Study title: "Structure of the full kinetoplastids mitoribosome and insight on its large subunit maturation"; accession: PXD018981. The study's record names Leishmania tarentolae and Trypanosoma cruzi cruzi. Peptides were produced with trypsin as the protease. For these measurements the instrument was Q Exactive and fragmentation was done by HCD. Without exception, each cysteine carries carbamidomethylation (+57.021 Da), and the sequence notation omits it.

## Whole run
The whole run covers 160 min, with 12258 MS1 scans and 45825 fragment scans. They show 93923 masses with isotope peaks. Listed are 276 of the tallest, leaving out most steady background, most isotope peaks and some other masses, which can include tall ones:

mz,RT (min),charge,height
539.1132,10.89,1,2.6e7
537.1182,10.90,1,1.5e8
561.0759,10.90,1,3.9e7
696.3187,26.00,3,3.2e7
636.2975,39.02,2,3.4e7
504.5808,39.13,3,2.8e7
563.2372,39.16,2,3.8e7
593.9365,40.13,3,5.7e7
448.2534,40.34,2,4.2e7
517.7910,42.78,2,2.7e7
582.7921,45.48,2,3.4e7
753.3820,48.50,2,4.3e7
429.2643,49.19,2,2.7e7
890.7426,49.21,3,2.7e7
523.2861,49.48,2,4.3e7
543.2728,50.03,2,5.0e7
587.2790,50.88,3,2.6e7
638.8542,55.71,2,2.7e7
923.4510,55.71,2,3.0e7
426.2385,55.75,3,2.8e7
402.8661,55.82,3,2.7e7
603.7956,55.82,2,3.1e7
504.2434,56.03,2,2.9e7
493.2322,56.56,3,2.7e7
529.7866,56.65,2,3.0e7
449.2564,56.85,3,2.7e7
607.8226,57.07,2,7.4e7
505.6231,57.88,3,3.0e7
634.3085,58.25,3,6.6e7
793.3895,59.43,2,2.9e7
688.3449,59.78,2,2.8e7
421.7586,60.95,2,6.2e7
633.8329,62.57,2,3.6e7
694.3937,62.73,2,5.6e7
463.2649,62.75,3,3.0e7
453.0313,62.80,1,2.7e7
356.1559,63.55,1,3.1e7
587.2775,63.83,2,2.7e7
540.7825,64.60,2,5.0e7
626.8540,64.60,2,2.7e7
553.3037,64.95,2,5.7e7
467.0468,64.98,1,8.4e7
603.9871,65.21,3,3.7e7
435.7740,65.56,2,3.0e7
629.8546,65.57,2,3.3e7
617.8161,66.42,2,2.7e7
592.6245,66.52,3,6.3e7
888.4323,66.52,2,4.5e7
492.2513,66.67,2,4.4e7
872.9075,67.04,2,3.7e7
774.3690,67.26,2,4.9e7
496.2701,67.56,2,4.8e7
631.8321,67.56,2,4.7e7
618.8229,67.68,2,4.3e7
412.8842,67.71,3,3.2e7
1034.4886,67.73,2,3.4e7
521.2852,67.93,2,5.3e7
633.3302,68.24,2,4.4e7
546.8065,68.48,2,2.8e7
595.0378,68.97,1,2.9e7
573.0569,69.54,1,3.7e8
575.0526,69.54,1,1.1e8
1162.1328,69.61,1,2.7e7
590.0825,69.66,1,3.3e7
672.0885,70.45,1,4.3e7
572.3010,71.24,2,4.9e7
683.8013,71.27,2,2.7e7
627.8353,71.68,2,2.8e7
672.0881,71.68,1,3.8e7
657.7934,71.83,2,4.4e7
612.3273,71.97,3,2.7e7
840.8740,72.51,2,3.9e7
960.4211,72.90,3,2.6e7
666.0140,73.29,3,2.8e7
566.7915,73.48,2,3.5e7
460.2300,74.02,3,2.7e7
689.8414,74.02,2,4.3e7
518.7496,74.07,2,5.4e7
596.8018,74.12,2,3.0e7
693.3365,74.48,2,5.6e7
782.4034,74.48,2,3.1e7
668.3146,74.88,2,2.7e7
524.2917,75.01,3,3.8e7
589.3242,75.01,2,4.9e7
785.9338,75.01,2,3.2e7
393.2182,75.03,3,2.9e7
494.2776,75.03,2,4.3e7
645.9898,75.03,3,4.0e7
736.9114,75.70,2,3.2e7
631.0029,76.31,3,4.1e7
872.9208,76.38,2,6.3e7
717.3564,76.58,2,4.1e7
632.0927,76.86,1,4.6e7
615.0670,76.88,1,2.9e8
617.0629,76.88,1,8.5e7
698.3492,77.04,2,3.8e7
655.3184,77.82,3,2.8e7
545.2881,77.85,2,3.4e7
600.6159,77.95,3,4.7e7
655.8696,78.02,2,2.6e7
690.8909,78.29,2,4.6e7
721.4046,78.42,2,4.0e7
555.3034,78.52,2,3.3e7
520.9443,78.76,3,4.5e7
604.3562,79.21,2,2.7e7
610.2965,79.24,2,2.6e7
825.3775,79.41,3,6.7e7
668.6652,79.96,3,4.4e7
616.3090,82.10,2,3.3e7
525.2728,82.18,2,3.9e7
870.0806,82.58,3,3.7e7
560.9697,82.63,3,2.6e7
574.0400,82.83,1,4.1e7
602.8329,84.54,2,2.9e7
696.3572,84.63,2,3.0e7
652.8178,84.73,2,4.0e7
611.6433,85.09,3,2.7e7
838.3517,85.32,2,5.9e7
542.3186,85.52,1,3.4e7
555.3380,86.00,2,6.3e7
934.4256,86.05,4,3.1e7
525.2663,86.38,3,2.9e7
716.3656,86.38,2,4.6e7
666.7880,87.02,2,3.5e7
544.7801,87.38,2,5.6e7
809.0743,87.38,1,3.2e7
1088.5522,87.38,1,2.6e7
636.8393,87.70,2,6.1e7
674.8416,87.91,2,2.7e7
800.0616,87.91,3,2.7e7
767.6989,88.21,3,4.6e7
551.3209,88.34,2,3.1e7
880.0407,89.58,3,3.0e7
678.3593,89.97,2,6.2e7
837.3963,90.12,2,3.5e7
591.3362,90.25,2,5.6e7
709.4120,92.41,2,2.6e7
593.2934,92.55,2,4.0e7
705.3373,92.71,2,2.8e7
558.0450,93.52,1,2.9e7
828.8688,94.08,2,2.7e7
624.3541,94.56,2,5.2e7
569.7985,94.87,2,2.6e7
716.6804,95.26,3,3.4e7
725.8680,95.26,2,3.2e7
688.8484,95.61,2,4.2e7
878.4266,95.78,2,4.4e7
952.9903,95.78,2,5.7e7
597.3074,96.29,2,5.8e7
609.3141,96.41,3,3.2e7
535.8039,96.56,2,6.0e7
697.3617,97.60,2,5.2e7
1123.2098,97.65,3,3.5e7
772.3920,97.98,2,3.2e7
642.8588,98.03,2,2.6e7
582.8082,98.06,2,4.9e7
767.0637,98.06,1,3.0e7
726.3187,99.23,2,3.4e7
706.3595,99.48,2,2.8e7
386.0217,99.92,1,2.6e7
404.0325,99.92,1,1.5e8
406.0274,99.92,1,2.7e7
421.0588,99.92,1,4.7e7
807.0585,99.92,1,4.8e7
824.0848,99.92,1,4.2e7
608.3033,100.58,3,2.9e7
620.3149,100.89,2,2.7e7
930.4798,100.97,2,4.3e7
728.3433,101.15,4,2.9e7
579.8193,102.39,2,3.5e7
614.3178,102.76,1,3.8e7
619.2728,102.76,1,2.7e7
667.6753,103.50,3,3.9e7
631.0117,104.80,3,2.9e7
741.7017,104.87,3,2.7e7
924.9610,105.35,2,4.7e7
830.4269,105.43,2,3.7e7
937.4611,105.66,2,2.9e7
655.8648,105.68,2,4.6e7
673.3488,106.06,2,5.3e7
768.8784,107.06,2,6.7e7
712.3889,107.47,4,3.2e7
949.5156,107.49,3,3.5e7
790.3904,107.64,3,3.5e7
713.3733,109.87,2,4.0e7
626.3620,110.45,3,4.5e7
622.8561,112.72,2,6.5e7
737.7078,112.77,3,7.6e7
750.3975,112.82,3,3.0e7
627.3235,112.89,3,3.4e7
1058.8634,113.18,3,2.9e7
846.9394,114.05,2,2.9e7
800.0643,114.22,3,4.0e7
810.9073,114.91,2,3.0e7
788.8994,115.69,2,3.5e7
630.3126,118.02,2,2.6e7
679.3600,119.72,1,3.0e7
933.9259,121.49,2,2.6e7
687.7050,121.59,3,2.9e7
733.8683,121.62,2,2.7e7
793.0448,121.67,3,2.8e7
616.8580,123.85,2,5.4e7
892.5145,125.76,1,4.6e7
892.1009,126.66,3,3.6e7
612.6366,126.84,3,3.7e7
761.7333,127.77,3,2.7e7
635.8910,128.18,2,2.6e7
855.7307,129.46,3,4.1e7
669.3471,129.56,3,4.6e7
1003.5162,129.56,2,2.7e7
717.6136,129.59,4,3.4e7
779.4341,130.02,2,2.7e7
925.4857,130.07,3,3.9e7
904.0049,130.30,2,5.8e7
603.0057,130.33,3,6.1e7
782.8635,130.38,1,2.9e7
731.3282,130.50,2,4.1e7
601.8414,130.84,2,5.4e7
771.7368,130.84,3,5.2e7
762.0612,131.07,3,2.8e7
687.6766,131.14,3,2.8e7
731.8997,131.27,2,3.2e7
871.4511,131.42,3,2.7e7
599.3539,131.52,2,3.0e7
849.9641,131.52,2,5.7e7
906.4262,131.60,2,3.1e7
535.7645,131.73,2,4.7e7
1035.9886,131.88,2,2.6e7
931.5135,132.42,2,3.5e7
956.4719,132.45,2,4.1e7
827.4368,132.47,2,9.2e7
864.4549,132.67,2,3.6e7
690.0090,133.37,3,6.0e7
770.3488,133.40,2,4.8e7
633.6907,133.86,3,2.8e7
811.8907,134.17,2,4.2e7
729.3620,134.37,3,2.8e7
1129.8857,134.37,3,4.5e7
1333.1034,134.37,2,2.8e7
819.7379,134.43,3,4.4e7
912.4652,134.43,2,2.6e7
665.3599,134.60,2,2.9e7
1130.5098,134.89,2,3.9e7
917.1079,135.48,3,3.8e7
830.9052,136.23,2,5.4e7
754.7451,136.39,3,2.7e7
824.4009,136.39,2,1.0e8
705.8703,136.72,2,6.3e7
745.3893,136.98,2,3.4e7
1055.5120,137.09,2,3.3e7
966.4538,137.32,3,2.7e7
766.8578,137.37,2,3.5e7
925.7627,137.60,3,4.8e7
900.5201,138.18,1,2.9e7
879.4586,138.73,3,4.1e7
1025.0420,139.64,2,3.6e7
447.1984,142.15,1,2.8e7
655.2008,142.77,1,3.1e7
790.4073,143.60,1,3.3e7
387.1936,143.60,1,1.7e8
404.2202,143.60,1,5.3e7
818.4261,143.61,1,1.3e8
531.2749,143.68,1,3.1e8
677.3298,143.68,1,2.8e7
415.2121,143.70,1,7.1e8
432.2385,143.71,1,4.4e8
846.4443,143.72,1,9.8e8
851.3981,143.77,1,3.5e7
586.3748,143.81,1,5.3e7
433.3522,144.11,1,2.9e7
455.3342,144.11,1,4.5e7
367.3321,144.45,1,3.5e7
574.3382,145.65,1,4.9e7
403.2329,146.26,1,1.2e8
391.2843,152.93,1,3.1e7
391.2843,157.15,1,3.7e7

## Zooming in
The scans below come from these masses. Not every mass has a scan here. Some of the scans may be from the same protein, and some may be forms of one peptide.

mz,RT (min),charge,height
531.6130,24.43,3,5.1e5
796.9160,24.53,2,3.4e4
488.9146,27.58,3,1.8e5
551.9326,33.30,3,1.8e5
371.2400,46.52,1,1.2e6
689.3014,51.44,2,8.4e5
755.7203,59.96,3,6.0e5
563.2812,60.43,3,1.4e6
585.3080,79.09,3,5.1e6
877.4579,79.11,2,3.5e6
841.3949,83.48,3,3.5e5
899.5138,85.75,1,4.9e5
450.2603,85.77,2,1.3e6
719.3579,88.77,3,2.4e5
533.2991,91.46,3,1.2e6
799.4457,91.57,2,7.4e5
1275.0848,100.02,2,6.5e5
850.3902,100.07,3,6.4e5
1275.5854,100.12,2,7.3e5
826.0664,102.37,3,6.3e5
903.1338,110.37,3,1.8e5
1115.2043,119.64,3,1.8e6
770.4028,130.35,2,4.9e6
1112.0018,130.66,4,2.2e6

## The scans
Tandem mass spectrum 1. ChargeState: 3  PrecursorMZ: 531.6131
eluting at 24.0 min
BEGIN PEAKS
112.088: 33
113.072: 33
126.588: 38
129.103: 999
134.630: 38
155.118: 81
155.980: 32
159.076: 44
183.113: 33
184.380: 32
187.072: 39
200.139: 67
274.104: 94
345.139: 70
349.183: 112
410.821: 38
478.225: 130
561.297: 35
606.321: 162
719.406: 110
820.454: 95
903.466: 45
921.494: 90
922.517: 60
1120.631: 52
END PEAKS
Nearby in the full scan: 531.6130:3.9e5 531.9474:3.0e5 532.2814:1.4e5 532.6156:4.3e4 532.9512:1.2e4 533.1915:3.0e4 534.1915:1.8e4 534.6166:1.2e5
Call: KASGEAQTTLKESSR (99%)
Explained peaks:
112.088,imm. R-NH3
183.113,b(2)-NH3
200.139,b(2)
274.104,internal SGE
345.139,internal ASGE
349.183,y(3)
478.225,y(4)
606.321,y(5)
719.406,y(6)
820.454,y(7)
921.494,y(8)

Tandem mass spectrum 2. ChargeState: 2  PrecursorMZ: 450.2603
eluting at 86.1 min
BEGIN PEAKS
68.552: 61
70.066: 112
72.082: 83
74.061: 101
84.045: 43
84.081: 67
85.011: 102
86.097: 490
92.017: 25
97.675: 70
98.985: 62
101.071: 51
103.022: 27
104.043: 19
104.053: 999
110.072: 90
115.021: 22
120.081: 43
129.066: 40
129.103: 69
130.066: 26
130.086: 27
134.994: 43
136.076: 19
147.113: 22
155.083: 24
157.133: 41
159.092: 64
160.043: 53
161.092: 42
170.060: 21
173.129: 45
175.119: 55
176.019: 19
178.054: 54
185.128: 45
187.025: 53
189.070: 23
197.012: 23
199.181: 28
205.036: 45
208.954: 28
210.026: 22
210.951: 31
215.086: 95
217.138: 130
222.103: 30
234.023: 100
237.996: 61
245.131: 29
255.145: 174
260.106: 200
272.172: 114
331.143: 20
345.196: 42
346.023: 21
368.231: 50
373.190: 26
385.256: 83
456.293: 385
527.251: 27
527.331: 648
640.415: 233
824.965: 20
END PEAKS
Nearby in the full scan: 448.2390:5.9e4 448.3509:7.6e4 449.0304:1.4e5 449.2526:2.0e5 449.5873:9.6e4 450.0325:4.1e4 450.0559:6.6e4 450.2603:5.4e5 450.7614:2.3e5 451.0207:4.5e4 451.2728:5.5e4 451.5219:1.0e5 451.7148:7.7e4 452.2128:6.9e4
Call: AGMLAALPR (99%)
Explained peaks:
70.066,imm. P
86.097,imm. L/I
101.071,a(2)
104.053,imm. M
129.066,b(2)
157.133,internal LA-CO
175.119,y(1)
185.128,internal LA
189.070,internal GM
217.138,internal ML-CO
245.131,internal ML
255.145,y(2)-NH3
260.106,b(3)
272.172,y(2)
345.196,a(4)
368.231,y(3)-NH3
373.190,b(4)
385.256,y(3)
456.293,y(4)
527.331,y(5)
640.415,y(6)

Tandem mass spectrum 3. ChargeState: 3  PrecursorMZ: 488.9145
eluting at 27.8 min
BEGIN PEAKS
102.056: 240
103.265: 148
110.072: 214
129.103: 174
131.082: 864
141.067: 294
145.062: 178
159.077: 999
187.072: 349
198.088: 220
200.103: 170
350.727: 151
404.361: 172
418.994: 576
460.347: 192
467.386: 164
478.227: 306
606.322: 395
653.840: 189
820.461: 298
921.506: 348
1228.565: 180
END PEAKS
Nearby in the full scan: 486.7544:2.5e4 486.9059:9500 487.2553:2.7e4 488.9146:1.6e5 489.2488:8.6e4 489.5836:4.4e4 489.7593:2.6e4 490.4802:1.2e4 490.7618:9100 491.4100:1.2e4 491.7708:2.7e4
Compared with scan 1, this peptide measures about 128.10 Da lighter. Recurring here: that scan's y(4), y(5), y(7) and y(8).
Call: ASGEAQTTLKESSR (90%)
Explained peaks:
102.056,imm. E
131.082,a(2)
141.067,b(2)-H2O
145.062,internal SG
159.077,b(2)
187.072,internal GE
198.088,b(3)-H2O
200.103,internal AQ
478.227,y(4)
606.322,y(5)
653.840,y(12)++
820.461,y(7)
921.506,y(8)

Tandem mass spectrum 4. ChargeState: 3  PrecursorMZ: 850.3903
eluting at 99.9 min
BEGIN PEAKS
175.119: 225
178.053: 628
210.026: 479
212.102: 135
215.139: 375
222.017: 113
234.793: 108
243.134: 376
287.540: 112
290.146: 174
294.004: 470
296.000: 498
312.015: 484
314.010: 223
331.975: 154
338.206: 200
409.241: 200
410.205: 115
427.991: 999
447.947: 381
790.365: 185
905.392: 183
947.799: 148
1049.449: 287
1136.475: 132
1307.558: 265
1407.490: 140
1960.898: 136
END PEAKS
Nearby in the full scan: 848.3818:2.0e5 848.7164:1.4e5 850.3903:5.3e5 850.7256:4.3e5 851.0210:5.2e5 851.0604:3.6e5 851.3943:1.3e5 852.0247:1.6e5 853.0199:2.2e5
Call: ELLAADGISEATAGNSGSDSNEAVDR (90%)
Explained peaks:
175.119,y(1)
215.139,a(2)
243.134,b(2)
290.146,y(2)
338.206,b(3)-H2O
409.241,b(4)-H2O
790.365,y(7)
905.392,y(8)
1049.449,y(10)
1136.475,y(11)
1307.558,y(13)
1960.898,b(21)

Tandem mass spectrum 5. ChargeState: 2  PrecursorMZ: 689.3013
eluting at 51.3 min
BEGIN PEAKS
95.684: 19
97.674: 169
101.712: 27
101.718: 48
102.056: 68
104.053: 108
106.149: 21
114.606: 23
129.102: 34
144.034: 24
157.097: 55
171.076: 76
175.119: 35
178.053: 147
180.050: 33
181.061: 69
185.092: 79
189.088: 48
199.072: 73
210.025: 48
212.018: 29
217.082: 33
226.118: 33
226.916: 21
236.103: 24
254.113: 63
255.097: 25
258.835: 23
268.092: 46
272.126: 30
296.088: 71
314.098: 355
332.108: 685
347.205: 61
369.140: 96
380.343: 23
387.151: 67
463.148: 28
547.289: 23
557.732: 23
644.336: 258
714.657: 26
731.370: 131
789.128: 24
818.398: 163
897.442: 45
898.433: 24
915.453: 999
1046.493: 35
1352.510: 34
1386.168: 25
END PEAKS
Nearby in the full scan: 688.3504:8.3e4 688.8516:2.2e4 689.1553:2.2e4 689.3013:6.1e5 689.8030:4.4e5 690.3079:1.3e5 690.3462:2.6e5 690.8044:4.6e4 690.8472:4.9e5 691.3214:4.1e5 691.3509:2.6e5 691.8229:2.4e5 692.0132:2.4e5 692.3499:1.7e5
Call: ESDMPSSPAETAR (99%)
Explained peaks:
102.056,a(1)
104.053,imm. M
157.097,internal PS-CO
175.119,y(1)
185.092,internal PS
189.088,a(2)
199.072,b(2)-H2O
217.082,b(2)
254.113,internal PSS-H2O
272.126,internal PSS
314.098,b(3)-H2O
332.108,b(3)
347.205,y(3)
463.148,b(4)
547.289,y(5)
644.336,y(6)
731.370,y(7)
818.398,y(8)
897.442,y(9)-H2O
898.433,y(9)-NH3
915.453,y(9)
1046.493,y(10)

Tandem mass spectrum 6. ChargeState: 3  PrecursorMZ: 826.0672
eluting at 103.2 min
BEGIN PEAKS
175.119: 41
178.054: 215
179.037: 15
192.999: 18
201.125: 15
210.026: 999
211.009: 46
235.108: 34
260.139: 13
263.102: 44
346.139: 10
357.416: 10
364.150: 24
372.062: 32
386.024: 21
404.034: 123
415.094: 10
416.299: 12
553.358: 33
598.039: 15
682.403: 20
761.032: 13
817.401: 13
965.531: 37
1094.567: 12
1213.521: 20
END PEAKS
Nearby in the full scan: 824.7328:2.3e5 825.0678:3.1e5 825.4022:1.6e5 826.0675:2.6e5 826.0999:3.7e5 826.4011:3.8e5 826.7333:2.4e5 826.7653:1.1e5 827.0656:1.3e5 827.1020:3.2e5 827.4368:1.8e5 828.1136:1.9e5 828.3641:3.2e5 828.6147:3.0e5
Call: no peptide assigned

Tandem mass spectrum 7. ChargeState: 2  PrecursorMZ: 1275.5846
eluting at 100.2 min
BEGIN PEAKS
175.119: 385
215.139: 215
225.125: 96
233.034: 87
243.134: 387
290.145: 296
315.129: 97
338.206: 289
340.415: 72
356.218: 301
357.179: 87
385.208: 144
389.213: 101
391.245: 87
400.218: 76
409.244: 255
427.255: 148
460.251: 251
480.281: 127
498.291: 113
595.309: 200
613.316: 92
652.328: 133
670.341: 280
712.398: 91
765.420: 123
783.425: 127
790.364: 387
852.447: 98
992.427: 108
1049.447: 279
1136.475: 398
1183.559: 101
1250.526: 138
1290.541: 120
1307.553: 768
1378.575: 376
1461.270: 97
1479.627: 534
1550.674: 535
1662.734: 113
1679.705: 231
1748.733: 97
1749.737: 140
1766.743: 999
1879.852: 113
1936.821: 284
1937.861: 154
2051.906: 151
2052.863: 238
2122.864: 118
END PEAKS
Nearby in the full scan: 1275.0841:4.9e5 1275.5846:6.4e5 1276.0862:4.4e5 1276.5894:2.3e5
Call: ELLAADGISEATAGNSGSDSNEAVDR selected as M+1 (99%)
Explained peaks:
175.119,y(1)
215.139,a(2)
225.125,b(2)-H2O
243.134,b(2)
290.145,y(2)
315.129,internal NEA
338.206,b(3)-H2O
356.218,b(3)
357.179,internal ADGI
389.213,y(3)
409.244,b(4)-H2O
427.255,b(4)
460.251,y(4)
480.281,b(5)-H2O
498.291,b(5)
595.309,b(6)-H2O
613.316,b(6)
652.328,b(7)-H2O
670.341,b(7)
765.420,b(8)-H2O
783.425,b(8)
790.364,y(7)
852.447,b(9)-H2O
992.427,y(9)
1049.447,y(10)
1136.475,y(11)
1250.526,y(12)
1307.553,y(13)
1378.575,y(14)
1479.627,y(15)
1550.674,y(16)
1679.705,y(17)
1748.733,y(18)-H2O
1749.737,y(18)-NH3
1766.743,y(18)

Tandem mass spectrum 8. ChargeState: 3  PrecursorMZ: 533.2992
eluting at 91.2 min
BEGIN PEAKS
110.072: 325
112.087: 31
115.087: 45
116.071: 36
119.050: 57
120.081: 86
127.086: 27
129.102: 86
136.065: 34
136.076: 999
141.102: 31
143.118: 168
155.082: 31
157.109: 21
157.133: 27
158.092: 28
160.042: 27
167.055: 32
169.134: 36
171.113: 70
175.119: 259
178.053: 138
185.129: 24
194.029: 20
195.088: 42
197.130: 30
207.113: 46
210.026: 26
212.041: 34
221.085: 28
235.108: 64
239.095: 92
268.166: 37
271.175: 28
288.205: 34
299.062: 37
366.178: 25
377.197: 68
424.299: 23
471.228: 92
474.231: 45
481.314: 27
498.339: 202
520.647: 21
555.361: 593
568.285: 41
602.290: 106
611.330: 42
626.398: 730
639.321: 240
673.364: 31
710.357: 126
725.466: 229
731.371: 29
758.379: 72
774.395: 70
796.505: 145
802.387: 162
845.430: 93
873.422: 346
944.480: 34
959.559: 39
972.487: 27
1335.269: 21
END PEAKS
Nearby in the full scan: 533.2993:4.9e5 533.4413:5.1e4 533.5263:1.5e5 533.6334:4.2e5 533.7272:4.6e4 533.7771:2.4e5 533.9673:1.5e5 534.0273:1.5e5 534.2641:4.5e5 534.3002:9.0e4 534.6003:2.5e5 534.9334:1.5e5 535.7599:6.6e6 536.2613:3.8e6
Call: AQRDPAYAVAGPLLR (99%)
Explained peaks:
112.087,imm. R-NH3
127.086,internal GP-CO
136.076,imm. Y
143.118,internal AV-CO
155.082,internal GP
157.109,y(1)-H2O
158.092,y(1)-NH3
171.113,internal AV
175.119,y(1)
207.113,internal AY-CO
235.108,internal AY
268.166,internal GPL
271.175,y(2)-NH3
288.205,y(2)
471.228,b(4)
481.314,y(4)-NH3
498.339,y(4)
555.361,y(5)
568.285,b(5)
611.330,a(6)
626.398,y(6)
639.321,b(6)
725.466,y(7)
796.505,y(8)
802.387,b(7)
845.430,a(8)
873.422,b(8)
959.559,y(9)
972.487,b(9)
Another precursor seems to contribute: RSTEAGVGHLLTNRFDMAR, 4+, precursor 533.53. Ions: y(3) 377.197, b(4) 474.231, b(6) 602.290, b(8) 758.379

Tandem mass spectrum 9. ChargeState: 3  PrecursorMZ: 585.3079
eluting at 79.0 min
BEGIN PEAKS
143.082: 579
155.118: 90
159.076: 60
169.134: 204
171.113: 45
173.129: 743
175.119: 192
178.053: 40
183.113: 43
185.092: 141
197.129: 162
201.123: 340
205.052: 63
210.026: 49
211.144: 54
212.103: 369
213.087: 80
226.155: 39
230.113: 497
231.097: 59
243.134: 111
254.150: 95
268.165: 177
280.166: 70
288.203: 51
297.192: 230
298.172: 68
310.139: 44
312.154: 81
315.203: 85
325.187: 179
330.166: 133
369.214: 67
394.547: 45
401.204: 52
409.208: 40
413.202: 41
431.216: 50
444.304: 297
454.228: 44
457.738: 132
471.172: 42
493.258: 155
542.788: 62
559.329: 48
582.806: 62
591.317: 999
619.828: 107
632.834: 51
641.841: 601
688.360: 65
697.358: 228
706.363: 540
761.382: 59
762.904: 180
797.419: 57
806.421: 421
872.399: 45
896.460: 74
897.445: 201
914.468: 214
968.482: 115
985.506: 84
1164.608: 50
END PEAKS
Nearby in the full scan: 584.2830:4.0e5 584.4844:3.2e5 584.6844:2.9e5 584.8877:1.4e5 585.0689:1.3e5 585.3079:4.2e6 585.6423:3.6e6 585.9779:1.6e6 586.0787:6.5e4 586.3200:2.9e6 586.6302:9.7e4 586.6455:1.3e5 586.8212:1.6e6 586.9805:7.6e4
Call: AASLETPVAPEEDRLR (99%)
Explained peaks:
143.082,b(2)
159.076,internal AS
169.134,internal PV-CO
171.113,internal VA
173.129,internal SL-CO
175.119,y(1)
183.113,internal SL-H2O
197.129,internal PV
201.123,internal SL
212.103,b(3)-H2O
213.087,internal ET-H2O
230.113,b(3)
231.097,internal ET
243.134,internal LE
268.165,internal PVA
280.166,y(4)++
288.203,y(2)
312.154,internal SLE-H2O
325.187,b(4)-H2O
330.166,internal SLE
369.214,internal TPVA
401.204,internal ASLE
409.208,y(6)++
431.216,internal SLET
444.304,y(3)
454.228,b(5)-H2O
457.738,y(7)++
471.172,internal PEED
493.258,y(8)++
542.788,y(9)++
559.329,y(4)
582.806,y(10)-NH3++
591.317,y(10)++
632.834,y(11)-H2O++
641.841,y(11)++
697.358,y(12)-H2O++
706.363,y(12)++
762.904,y(13)++
797.419,y(14)-H2O++
806.421,y(14)++
896.460,y(7)-H2O
897.445,y(7)-NH3
914.468,y(7)
968.482,y(8)-NH3
985.506,y(8)
1164.608,y(10)-NH3

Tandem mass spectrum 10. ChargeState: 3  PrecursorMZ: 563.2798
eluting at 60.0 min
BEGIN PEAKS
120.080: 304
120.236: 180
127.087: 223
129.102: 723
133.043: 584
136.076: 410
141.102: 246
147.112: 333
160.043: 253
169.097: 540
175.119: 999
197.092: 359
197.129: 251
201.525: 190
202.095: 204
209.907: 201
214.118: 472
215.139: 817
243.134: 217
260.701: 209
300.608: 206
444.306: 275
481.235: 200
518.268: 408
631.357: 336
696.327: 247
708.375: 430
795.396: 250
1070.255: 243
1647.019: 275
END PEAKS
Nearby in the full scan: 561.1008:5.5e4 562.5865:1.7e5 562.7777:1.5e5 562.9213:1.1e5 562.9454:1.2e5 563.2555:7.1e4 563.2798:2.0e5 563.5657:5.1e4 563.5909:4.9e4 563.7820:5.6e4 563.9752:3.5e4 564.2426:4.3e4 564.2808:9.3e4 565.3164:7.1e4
Call: unidentified

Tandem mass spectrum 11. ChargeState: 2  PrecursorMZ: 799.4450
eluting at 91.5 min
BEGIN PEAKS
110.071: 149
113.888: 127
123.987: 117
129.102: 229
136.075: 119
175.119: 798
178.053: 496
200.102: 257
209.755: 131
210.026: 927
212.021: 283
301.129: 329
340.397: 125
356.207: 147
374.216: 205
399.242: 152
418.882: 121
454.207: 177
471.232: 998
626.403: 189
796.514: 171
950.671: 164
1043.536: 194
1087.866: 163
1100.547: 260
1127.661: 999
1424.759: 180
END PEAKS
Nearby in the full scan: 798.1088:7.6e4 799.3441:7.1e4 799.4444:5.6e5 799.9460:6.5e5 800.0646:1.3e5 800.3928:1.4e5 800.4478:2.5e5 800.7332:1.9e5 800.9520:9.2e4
The same neutral mass as scan 8, at another charge and at about the same time. Recurring here: scan 8's b(4), y(1), y(6) and y(8).
Call: AQRDPAYAVAGPLLR (99%)
Explained peaks:
136.075,imm. Y
175.119,y(1)
200.102,b(2)
356.207,b(3)
454.207,b(4)-NH3
471.232,b(4)
626.403,y(6)
796.514,y(8)
1043.536,b(10)
1100.547,b(11)
1127.661,y(11)

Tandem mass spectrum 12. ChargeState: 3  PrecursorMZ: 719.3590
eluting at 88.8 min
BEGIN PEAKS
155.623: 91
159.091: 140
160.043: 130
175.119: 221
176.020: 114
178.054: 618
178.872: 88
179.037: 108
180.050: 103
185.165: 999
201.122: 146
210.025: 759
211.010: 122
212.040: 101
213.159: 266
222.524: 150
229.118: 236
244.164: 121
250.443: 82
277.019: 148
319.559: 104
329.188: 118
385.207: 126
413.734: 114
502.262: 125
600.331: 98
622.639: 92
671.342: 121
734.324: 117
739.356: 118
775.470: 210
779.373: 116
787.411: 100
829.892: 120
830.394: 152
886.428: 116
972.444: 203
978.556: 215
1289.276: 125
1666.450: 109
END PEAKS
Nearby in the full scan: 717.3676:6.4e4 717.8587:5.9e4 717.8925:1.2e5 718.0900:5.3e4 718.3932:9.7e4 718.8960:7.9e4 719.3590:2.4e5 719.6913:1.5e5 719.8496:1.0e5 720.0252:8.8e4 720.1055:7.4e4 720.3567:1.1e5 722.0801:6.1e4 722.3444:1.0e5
Call: LVGDLTTDGLDDDARPGAQAR (90%)
Explained peaks:
175.119,y(1)
185.165,a(2)
213.159,b(2)
385.207,b(4)
413.734,y(8)++
779.373,b(15)++
829.892,y(16)++
830.394,y(16)++ isotope
886.428,y(17)++
972.444,y(19)++

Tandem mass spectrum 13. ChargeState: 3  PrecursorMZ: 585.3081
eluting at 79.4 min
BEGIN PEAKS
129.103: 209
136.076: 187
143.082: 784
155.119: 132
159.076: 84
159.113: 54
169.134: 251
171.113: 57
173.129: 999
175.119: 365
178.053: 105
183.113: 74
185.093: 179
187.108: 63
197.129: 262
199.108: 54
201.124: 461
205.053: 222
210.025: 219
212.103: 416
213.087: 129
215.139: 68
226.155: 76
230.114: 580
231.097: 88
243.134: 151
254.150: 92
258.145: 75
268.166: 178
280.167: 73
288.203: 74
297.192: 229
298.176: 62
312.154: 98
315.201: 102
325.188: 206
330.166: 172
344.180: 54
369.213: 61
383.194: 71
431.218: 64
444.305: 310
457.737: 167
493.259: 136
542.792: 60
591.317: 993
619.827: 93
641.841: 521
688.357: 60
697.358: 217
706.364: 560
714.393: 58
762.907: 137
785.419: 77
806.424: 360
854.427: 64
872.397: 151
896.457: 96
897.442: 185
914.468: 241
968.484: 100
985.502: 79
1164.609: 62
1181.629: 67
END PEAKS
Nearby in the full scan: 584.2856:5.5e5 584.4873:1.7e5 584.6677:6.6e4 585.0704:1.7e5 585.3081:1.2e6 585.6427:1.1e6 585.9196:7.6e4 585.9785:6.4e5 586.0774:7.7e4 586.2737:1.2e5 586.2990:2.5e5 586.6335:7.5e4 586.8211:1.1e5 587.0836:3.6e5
Same precursor as scan 9 and at about the same time. The peaks in common include scan 9's y(8), y(8)++, y(9)++, y(10)++, y(11)++, y(12)++, y(13)++ and y(14)++.
Call: AASLETPVAPEEDRLR (99%)
Explained peaks:
143.082,b(2)
159.076,internal AS
169.134,internal PV-CO
171.113,internal VA
173.129,internal SL-CO
175.119,y(1)
183.113,internal SL-H2O
197.129,internal PV
199.108,internal TP
201.124,internal SL
212.103,b(3)-H2O
213.087,internal ET-H2O
215.139,internal LE-CO
230.114,b(3)
231.097,internal ET
243.134,internal LE
268.166,internal PVA
280.167,y(4)++
288.203,y(2)
298.176,internal TPV
312.154,internal SLE-H2O
325.188,b(4)-H2O
330.166,internal SLE
344.180,internal LET
369.213,internal TPVA
444.305,y(3)
457.737,y(7)++
493.259,y(8)++
542.792,y(9)++
591.317,y(10)++
641.841,y(11)++
697.358,y(12)-H2O++
706.364,y(12)++
762.907,y(13)++
806.424,y(14)++
896.457,y(7)-H2O
897.442,y(7)-NH3
914.468,y(7)
968.484,y(8)-NH3
985.502,y(8)
1164.609,y(10)-NH3
1181.629,y(10)

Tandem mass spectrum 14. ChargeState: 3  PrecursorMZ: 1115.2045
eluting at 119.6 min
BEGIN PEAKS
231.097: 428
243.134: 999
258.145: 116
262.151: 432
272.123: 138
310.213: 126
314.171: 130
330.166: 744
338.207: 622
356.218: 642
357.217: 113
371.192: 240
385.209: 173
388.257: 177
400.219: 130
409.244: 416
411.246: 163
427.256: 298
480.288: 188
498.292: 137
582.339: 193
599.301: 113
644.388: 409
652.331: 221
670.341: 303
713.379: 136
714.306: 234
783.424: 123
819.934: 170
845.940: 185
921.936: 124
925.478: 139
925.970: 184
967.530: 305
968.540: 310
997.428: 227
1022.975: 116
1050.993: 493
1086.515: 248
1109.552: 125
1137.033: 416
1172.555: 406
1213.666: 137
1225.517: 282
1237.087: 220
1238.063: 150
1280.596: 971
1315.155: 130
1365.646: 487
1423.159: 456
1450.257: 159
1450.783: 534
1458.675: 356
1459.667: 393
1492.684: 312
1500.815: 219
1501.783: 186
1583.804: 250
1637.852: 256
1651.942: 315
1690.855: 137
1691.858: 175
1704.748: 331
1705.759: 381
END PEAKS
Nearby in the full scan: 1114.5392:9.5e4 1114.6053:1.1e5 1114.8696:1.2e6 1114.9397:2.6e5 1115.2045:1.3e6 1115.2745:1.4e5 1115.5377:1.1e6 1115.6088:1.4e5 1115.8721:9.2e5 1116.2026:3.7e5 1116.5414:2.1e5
Call: ELLAADGISEATAGNSGSDSNEAVDRVMGHLQK selected as M+1 (99%)
Explained peaks:
243.134,b(2)
258.145,y(2)-NH3
330.166,internal ISE
338.207,b(3)-H2O
356.218,b(3)
371.192,internal LAAD
388.257,y(3)
409.244,b(4)-H2O
427.256,b(4)
480.288,b(5)-H2O
498.292,b(5)
582.339,y(5)
652.331,b(7)-H2O
670.341,b(7)
713.379,y(6)
783.424,b(8)
921.936,y(17)++
968.540,y(8)
1050.993,y(20)++
1086.515,y(21)++
1137.033,y(22)++
1172.555,y(23)++
1237.087,y(24)++
1280.596,y(25)++
1365.646,y(27)++
1423.159,y(28)++
1458.675,y(29)++
1583.804,y(14)

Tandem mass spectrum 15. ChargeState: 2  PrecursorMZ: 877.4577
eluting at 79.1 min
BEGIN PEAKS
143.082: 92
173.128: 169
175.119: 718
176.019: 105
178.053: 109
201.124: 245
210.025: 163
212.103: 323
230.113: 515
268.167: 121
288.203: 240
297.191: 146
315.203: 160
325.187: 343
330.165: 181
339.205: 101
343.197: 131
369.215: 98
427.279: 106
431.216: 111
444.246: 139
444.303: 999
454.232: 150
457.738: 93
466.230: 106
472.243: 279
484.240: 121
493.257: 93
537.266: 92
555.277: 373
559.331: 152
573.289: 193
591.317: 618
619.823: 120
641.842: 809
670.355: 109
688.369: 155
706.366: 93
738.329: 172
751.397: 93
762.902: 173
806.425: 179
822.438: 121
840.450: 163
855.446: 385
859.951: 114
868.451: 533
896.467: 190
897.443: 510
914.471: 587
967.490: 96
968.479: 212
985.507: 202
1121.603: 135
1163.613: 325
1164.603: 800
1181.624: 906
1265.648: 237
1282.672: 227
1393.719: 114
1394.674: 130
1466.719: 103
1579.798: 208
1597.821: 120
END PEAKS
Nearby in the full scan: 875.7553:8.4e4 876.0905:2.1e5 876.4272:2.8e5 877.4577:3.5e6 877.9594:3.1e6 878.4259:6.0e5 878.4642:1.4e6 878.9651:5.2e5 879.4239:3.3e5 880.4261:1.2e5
The same neutral mass as scan 9, at another charge and at about the same time. Shared peaks include that scan's y(7), y(8), y(8)++, y(10)++, y(11)++, y(12)++, y(13)++ and y(14)++.
Call: AASLETPVAPEEDRLR (99%)
Explained peaks:
143.082,b(2)
173.128,internal SL-CO
175.119,y(1)
201.124,internal SL
212.103,b(3)-H2O
230.113,b(3)
268.167,internal PVA
288.203,y(2)
315.203,a(4)
325.187,b(4)-H2O
330.165,internal SLE
343.197,b(4)
369.215,internal TPVA
427.279,y(3)-NH3
431.216,internal SLET
444.246,a(5)
444.303,y(3)
454.232,b(5)-H2O
472.243,b(5)
493.257,y(8)++
555.277,b(6)-H2O
559.331,y(4)
573.289,b(6)
591.317,y(10)++
641.842,y(11)++
670.355,y(5)-H2O
688.369,y(5)
706.366,y(12)++
751.397,b(8)-H2O
762.902,y(13)++
806.425,y(14)++
822.438,b(9)-H2O
840.450,b(9)
868.451,prec-H2O++
896.467,y(7)-H2O
897.443,y(7)-NH3
914.471,y(7)
967.490,y(8)-H2O
968.479,y(8)-NH3
985.507,y(8)
1163.613,y(10)-H2O
1164.603,y(10)-NH3
1181.624,y(10)
1265.648,y(11)-NH3
1282.672,y(11)
1393.719,y(12)-H2O
1394.674,y(12)-NH3
1466.719,b(14)
1579.798,b(15)

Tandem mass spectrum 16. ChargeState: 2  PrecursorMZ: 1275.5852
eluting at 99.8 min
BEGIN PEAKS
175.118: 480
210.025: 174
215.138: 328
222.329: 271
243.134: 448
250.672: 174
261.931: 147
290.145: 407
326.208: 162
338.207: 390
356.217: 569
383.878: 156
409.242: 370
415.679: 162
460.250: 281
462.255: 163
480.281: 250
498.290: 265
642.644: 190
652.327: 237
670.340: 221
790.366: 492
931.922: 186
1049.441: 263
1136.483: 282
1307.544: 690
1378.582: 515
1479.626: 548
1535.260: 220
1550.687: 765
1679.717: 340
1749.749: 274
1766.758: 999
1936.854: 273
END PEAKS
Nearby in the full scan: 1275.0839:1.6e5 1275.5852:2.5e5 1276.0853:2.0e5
Call: ELLAADGISEATAGNSGSDSNEAVDR selected as M+1 (99%)
Explained peaks:
175.118,y(1)
215.138,a(2)
243.134,b(2)
290.145,y(2)
338.207,b(3)-H2O
356.217,b(3)
409.242,b(4)-H2O
460.250,y(4)
480.281,b(5)-H2O
498.290,b(5)
652.327,b(7)-H2O
670.340,b(7)
790.366,y(7)
1049.441,y(10)
1136.483,y(11)
1307.544,y(13)
1378.582,y(14)
1479.626,y(15)
1679.717,y(17)
1766.758,y(18)
1936.854,y(20)

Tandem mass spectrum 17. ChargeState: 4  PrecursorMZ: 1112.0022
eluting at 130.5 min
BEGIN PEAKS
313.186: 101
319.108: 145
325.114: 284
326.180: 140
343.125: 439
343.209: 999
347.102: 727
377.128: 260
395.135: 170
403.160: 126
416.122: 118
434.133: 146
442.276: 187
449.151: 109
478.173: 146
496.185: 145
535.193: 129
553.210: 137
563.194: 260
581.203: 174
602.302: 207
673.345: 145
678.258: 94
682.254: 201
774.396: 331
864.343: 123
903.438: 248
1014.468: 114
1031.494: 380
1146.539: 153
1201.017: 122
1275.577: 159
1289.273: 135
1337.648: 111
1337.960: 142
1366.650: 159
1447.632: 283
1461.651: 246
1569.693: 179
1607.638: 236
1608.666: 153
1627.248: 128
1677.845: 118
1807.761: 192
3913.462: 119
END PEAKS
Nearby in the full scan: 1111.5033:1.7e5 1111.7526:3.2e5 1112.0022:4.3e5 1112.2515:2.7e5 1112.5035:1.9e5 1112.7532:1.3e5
Call: no peptide assigned

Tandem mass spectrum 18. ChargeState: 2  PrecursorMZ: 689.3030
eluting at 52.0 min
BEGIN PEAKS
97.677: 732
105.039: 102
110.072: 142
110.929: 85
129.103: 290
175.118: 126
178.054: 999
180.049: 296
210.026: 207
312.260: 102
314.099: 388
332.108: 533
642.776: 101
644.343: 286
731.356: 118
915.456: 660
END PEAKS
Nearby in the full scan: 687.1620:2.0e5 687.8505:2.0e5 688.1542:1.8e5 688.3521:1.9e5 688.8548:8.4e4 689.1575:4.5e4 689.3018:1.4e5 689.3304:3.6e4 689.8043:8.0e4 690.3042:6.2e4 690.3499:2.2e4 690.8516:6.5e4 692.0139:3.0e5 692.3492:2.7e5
The same precursor as scan 5. Recurring here: scan 5's b(3), y(1), y(6), y(7) and y(9).
Call: ESDMPSSPAETAR (90%)
Explained peaks:
175.118,y(1)
314.099,b(3)-H2O
332.108,b(3)
644.343,y(6)
731.356,y(7)
915.456,y(9)

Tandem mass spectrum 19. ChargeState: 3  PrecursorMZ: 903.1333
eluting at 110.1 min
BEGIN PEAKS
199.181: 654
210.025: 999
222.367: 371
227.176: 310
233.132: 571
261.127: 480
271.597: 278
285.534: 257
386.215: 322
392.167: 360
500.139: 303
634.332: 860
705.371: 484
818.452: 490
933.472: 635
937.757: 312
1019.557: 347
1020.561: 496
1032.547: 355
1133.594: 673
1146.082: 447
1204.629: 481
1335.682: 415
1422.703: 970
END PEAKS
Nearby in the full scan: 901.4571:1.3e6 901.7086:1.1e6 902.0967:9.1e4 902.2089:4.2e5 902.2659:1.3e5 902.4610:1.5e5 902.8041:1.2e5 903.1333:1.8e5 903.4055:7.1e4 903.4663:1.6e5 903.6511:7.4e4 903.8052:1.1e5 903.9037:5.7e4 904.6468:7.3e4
Call: unknown

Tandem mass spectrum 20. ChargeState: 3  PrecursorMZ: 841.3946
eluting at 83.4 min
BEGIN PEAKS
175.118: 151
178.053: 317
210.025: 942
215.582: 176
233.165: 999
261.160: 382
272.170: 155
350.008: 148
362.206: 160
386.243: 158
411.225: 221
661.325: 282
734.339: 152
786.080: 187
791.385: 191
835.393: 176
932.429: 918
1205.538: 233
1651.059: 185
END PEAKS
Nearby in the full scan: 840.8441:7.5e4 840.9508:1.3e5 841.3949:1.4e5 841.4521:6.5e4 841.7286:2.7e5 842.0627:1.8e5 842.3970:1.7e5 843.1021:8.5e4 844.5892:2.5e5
Call: LFEATRAPNTSEASDPSSSYYTK (90%)
Explained peaks:
233.165,a(2)
261.160,b(2)
362.206,a(3)
411.225,y(3)
661.325,y(5)
835.393,y(7)
932.429,y(8)
1205.538,y(11)

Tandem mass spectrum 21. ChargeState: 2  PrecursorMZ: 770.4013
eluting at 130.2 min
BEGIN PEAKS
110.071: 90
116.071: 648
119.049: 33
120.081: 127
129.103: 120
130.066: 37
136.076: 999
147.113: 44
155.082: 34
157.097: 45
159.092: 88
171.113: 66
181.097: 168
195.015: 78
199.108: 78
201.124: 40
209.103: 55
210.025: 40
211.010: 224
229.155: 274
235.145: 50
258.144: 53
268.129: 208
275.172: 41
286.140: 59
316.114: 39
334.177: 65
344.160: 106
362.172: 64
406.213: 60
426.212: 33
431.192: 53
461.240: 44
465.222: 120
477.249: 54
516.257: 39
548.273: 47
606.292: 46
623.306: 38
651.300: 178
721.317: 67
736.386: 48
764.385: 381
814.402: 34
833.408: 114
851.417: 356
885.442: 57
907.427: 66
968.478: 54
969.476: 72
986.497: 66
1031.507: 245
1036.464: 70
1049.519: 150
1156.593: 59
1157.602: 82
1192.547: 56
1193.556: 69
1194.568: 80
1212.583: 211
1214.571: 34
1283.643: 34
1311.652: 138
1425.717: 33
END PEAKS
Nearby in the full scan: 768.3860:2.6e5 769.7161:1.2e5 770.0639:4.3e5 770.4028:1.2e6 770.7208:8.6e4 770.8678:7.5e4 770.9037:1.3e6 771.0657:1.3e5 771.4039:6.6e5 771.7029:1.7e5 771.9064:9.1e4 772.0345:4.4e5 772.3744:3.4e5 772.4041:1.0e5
Call: HAANAWISPTYVLP (99%)
Explained peaks:
110.071,imm. H
116.071,y(1)
136.076,imm. Y
159.092,imm. W
171.113,internal PT-CO
181.097,internal PT-H2O
199.108,internal PT
201.124,internal IS
209.103,b(2)
229.155,y(2)
268.129,internal SPT-H2O
286.140,internal SPT
344.160,internal PTY-H2O
362.172,internal PTY
426.212,b(8)++
461.240,internal PTYV
465.222,b(5)
516.257,b(10)-H2O++
623.306,a(6)
651.300,b(6)
736.386,a(7)
764.385,b(7)
833.408,b(8)-H2O
851.417,b(8)
1031.507,b(10)-H2O
1049.519,b(10)
1194.568,b(11)-H2O
1212.583,b(11)
1311.652,b(12)

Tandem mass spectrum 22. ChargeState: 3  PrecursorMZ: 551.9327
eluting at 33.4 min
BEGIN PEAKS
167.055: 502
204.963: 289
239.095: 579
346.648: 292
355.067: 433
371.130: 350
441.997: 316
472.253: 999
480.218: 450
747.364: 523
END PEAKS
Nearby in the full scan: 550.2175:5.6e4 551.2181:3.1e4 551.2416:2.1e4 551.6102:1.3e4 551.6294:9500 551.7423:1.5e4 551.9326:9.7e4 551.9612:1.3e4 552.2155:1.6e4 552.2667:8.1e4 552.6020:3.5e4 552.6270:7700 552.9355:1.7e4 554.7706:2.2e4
Call: EGGHVPASTASSTPAER (60%); alternatively anything else (40%)
Explained peaks:
472.253,y(4)
480.218,b(5)
747.364,y(7)

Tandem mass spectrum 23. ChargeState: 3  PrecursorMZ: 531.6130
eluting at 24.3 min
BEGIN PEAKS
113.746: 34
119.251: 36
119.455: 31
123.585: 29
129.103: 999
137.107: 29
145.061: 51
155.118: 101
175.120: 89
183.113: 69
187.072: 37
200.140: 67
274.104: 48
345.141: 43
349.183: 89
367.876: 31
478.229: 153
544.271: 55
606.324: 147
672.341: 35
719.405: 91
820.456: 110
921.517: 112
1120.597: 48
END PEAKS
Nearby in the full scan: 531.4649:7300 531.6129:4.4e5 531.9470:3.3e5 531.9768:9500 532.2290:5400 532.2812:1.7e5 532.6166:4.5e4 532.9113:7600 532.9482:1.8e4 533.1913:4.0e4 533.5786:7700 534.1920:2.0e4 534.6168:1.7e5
The same precursor as scan 1 and at about the same time. Recurring here: scan 1's b(2), y(3), y(4), y(5), y(6) and y(7).
Call: KASGEAQTTLKESSR (99%)
Explained peaks:
145.061,internal SG
175.120,y(1)
183.113,b(2)-NH3
187.072,internal GE
200.140,b(2)
274.104,internal SGE
345.141,internal ASGE
349.183,y(3)
478.229,y(4)
544.271,b(6)
606.324,y(5)
672.341,b(7)
719.405,y(6)
820.456,y(7)
921.517,y(8)
1120.597,y(10)

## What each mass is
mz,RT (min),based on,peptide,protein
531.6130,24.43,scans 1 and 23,KASGEAQTTLKESSR,Uncharacterized protein (A0A640KKF8)
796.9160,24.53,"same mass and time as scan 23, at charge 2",KASGEAQTTLKESSR,Uncharacterized protein (A0A640KKF8)
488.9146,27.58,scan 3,ASGEAQTTLKESSR,Uncharacterized protein (A0A640KKF8)
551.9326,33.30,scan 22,EGGHVPASTASSTPAER (uncertain),"Rab-GAP TBC domain-containing protein (A0A640KJ62), if the peptide is right"
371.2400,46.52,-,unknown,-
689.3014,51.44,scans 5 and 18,ESDMPSSPAETAR,Uncharacterized protein (A0A640KKF8)
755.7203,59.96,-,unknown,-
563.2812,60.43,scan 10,unknown,-
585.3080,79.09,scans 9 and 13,AASLETPVAPEEDRLR,Uncharacterized protein (A0A640KKF8)
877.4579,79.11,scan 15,AASLETPVAPEEDRLR,Uncharacterized protein (A0A640KKF8)
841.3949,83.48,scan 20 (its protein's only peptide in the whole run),LFEATRAPNTSEASDPSSSYYTK,J domain-containing protein (A0A640KA02) (rests on one peptide)
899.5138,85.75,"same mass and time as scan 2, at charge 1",AGMLAALPR,Uncharacterized protein (A0A640KKF8)
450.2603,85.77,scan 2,AGMLAALPR,Uncharacterized protein (A0A640KKF8)
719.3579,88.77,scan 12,LVGDLTTDGLDDDARPGAQAR,Rab-GAP TBC domain-containing protein (A0A640KJ62)
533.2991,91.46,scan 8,AQRDPAYAVAGPLLR,Uncharacterized protein (A0A640KKF8)
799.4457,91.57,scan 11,AQRDPAYAVAGPLLR,Uncharacterized protein (A0A640KKF8)
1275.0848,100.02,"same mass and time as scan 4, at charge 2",ELLAADGISEATAGNSGSDSNEAVDR,Uncharacterized protein (A0A640KKF8)
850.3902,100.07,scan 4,ELLAADGISEATAGNSGSDSNEAVDR,Uncharacterized protein (A0A640KKF8)
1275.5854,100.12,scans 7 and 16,ELLAADGISEATAGNSGSDSNEAVDR selected as M+1,Uncharacterized protein (A0A640KKF8)
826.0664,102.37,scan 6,unknown,-
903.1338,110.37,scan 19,unknown,-
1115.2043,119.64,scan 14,ELLAADGISEATAGNSGSDSNEAVDRVMGHLQK selected as M+1,Uncharacterized protein (A0A640KKF8)
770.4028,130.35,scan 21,HAANAWISPTYVLP,Uncharacterized protein (A0A640KKF8)
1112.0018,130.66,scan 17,unknown,-

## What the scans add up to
- Scans 1, 2, 3, 4, 5, 7, 8, 9, 11, 13, 14, 15, 16, 18, 21 and 23: 9 peptides of Uncharacterized protein (LtaPh_2009600, A0A640KKF8). These scans cover residues 461-469, 488-535, 601-613, 635-665 and 700-713 of its 713 residues.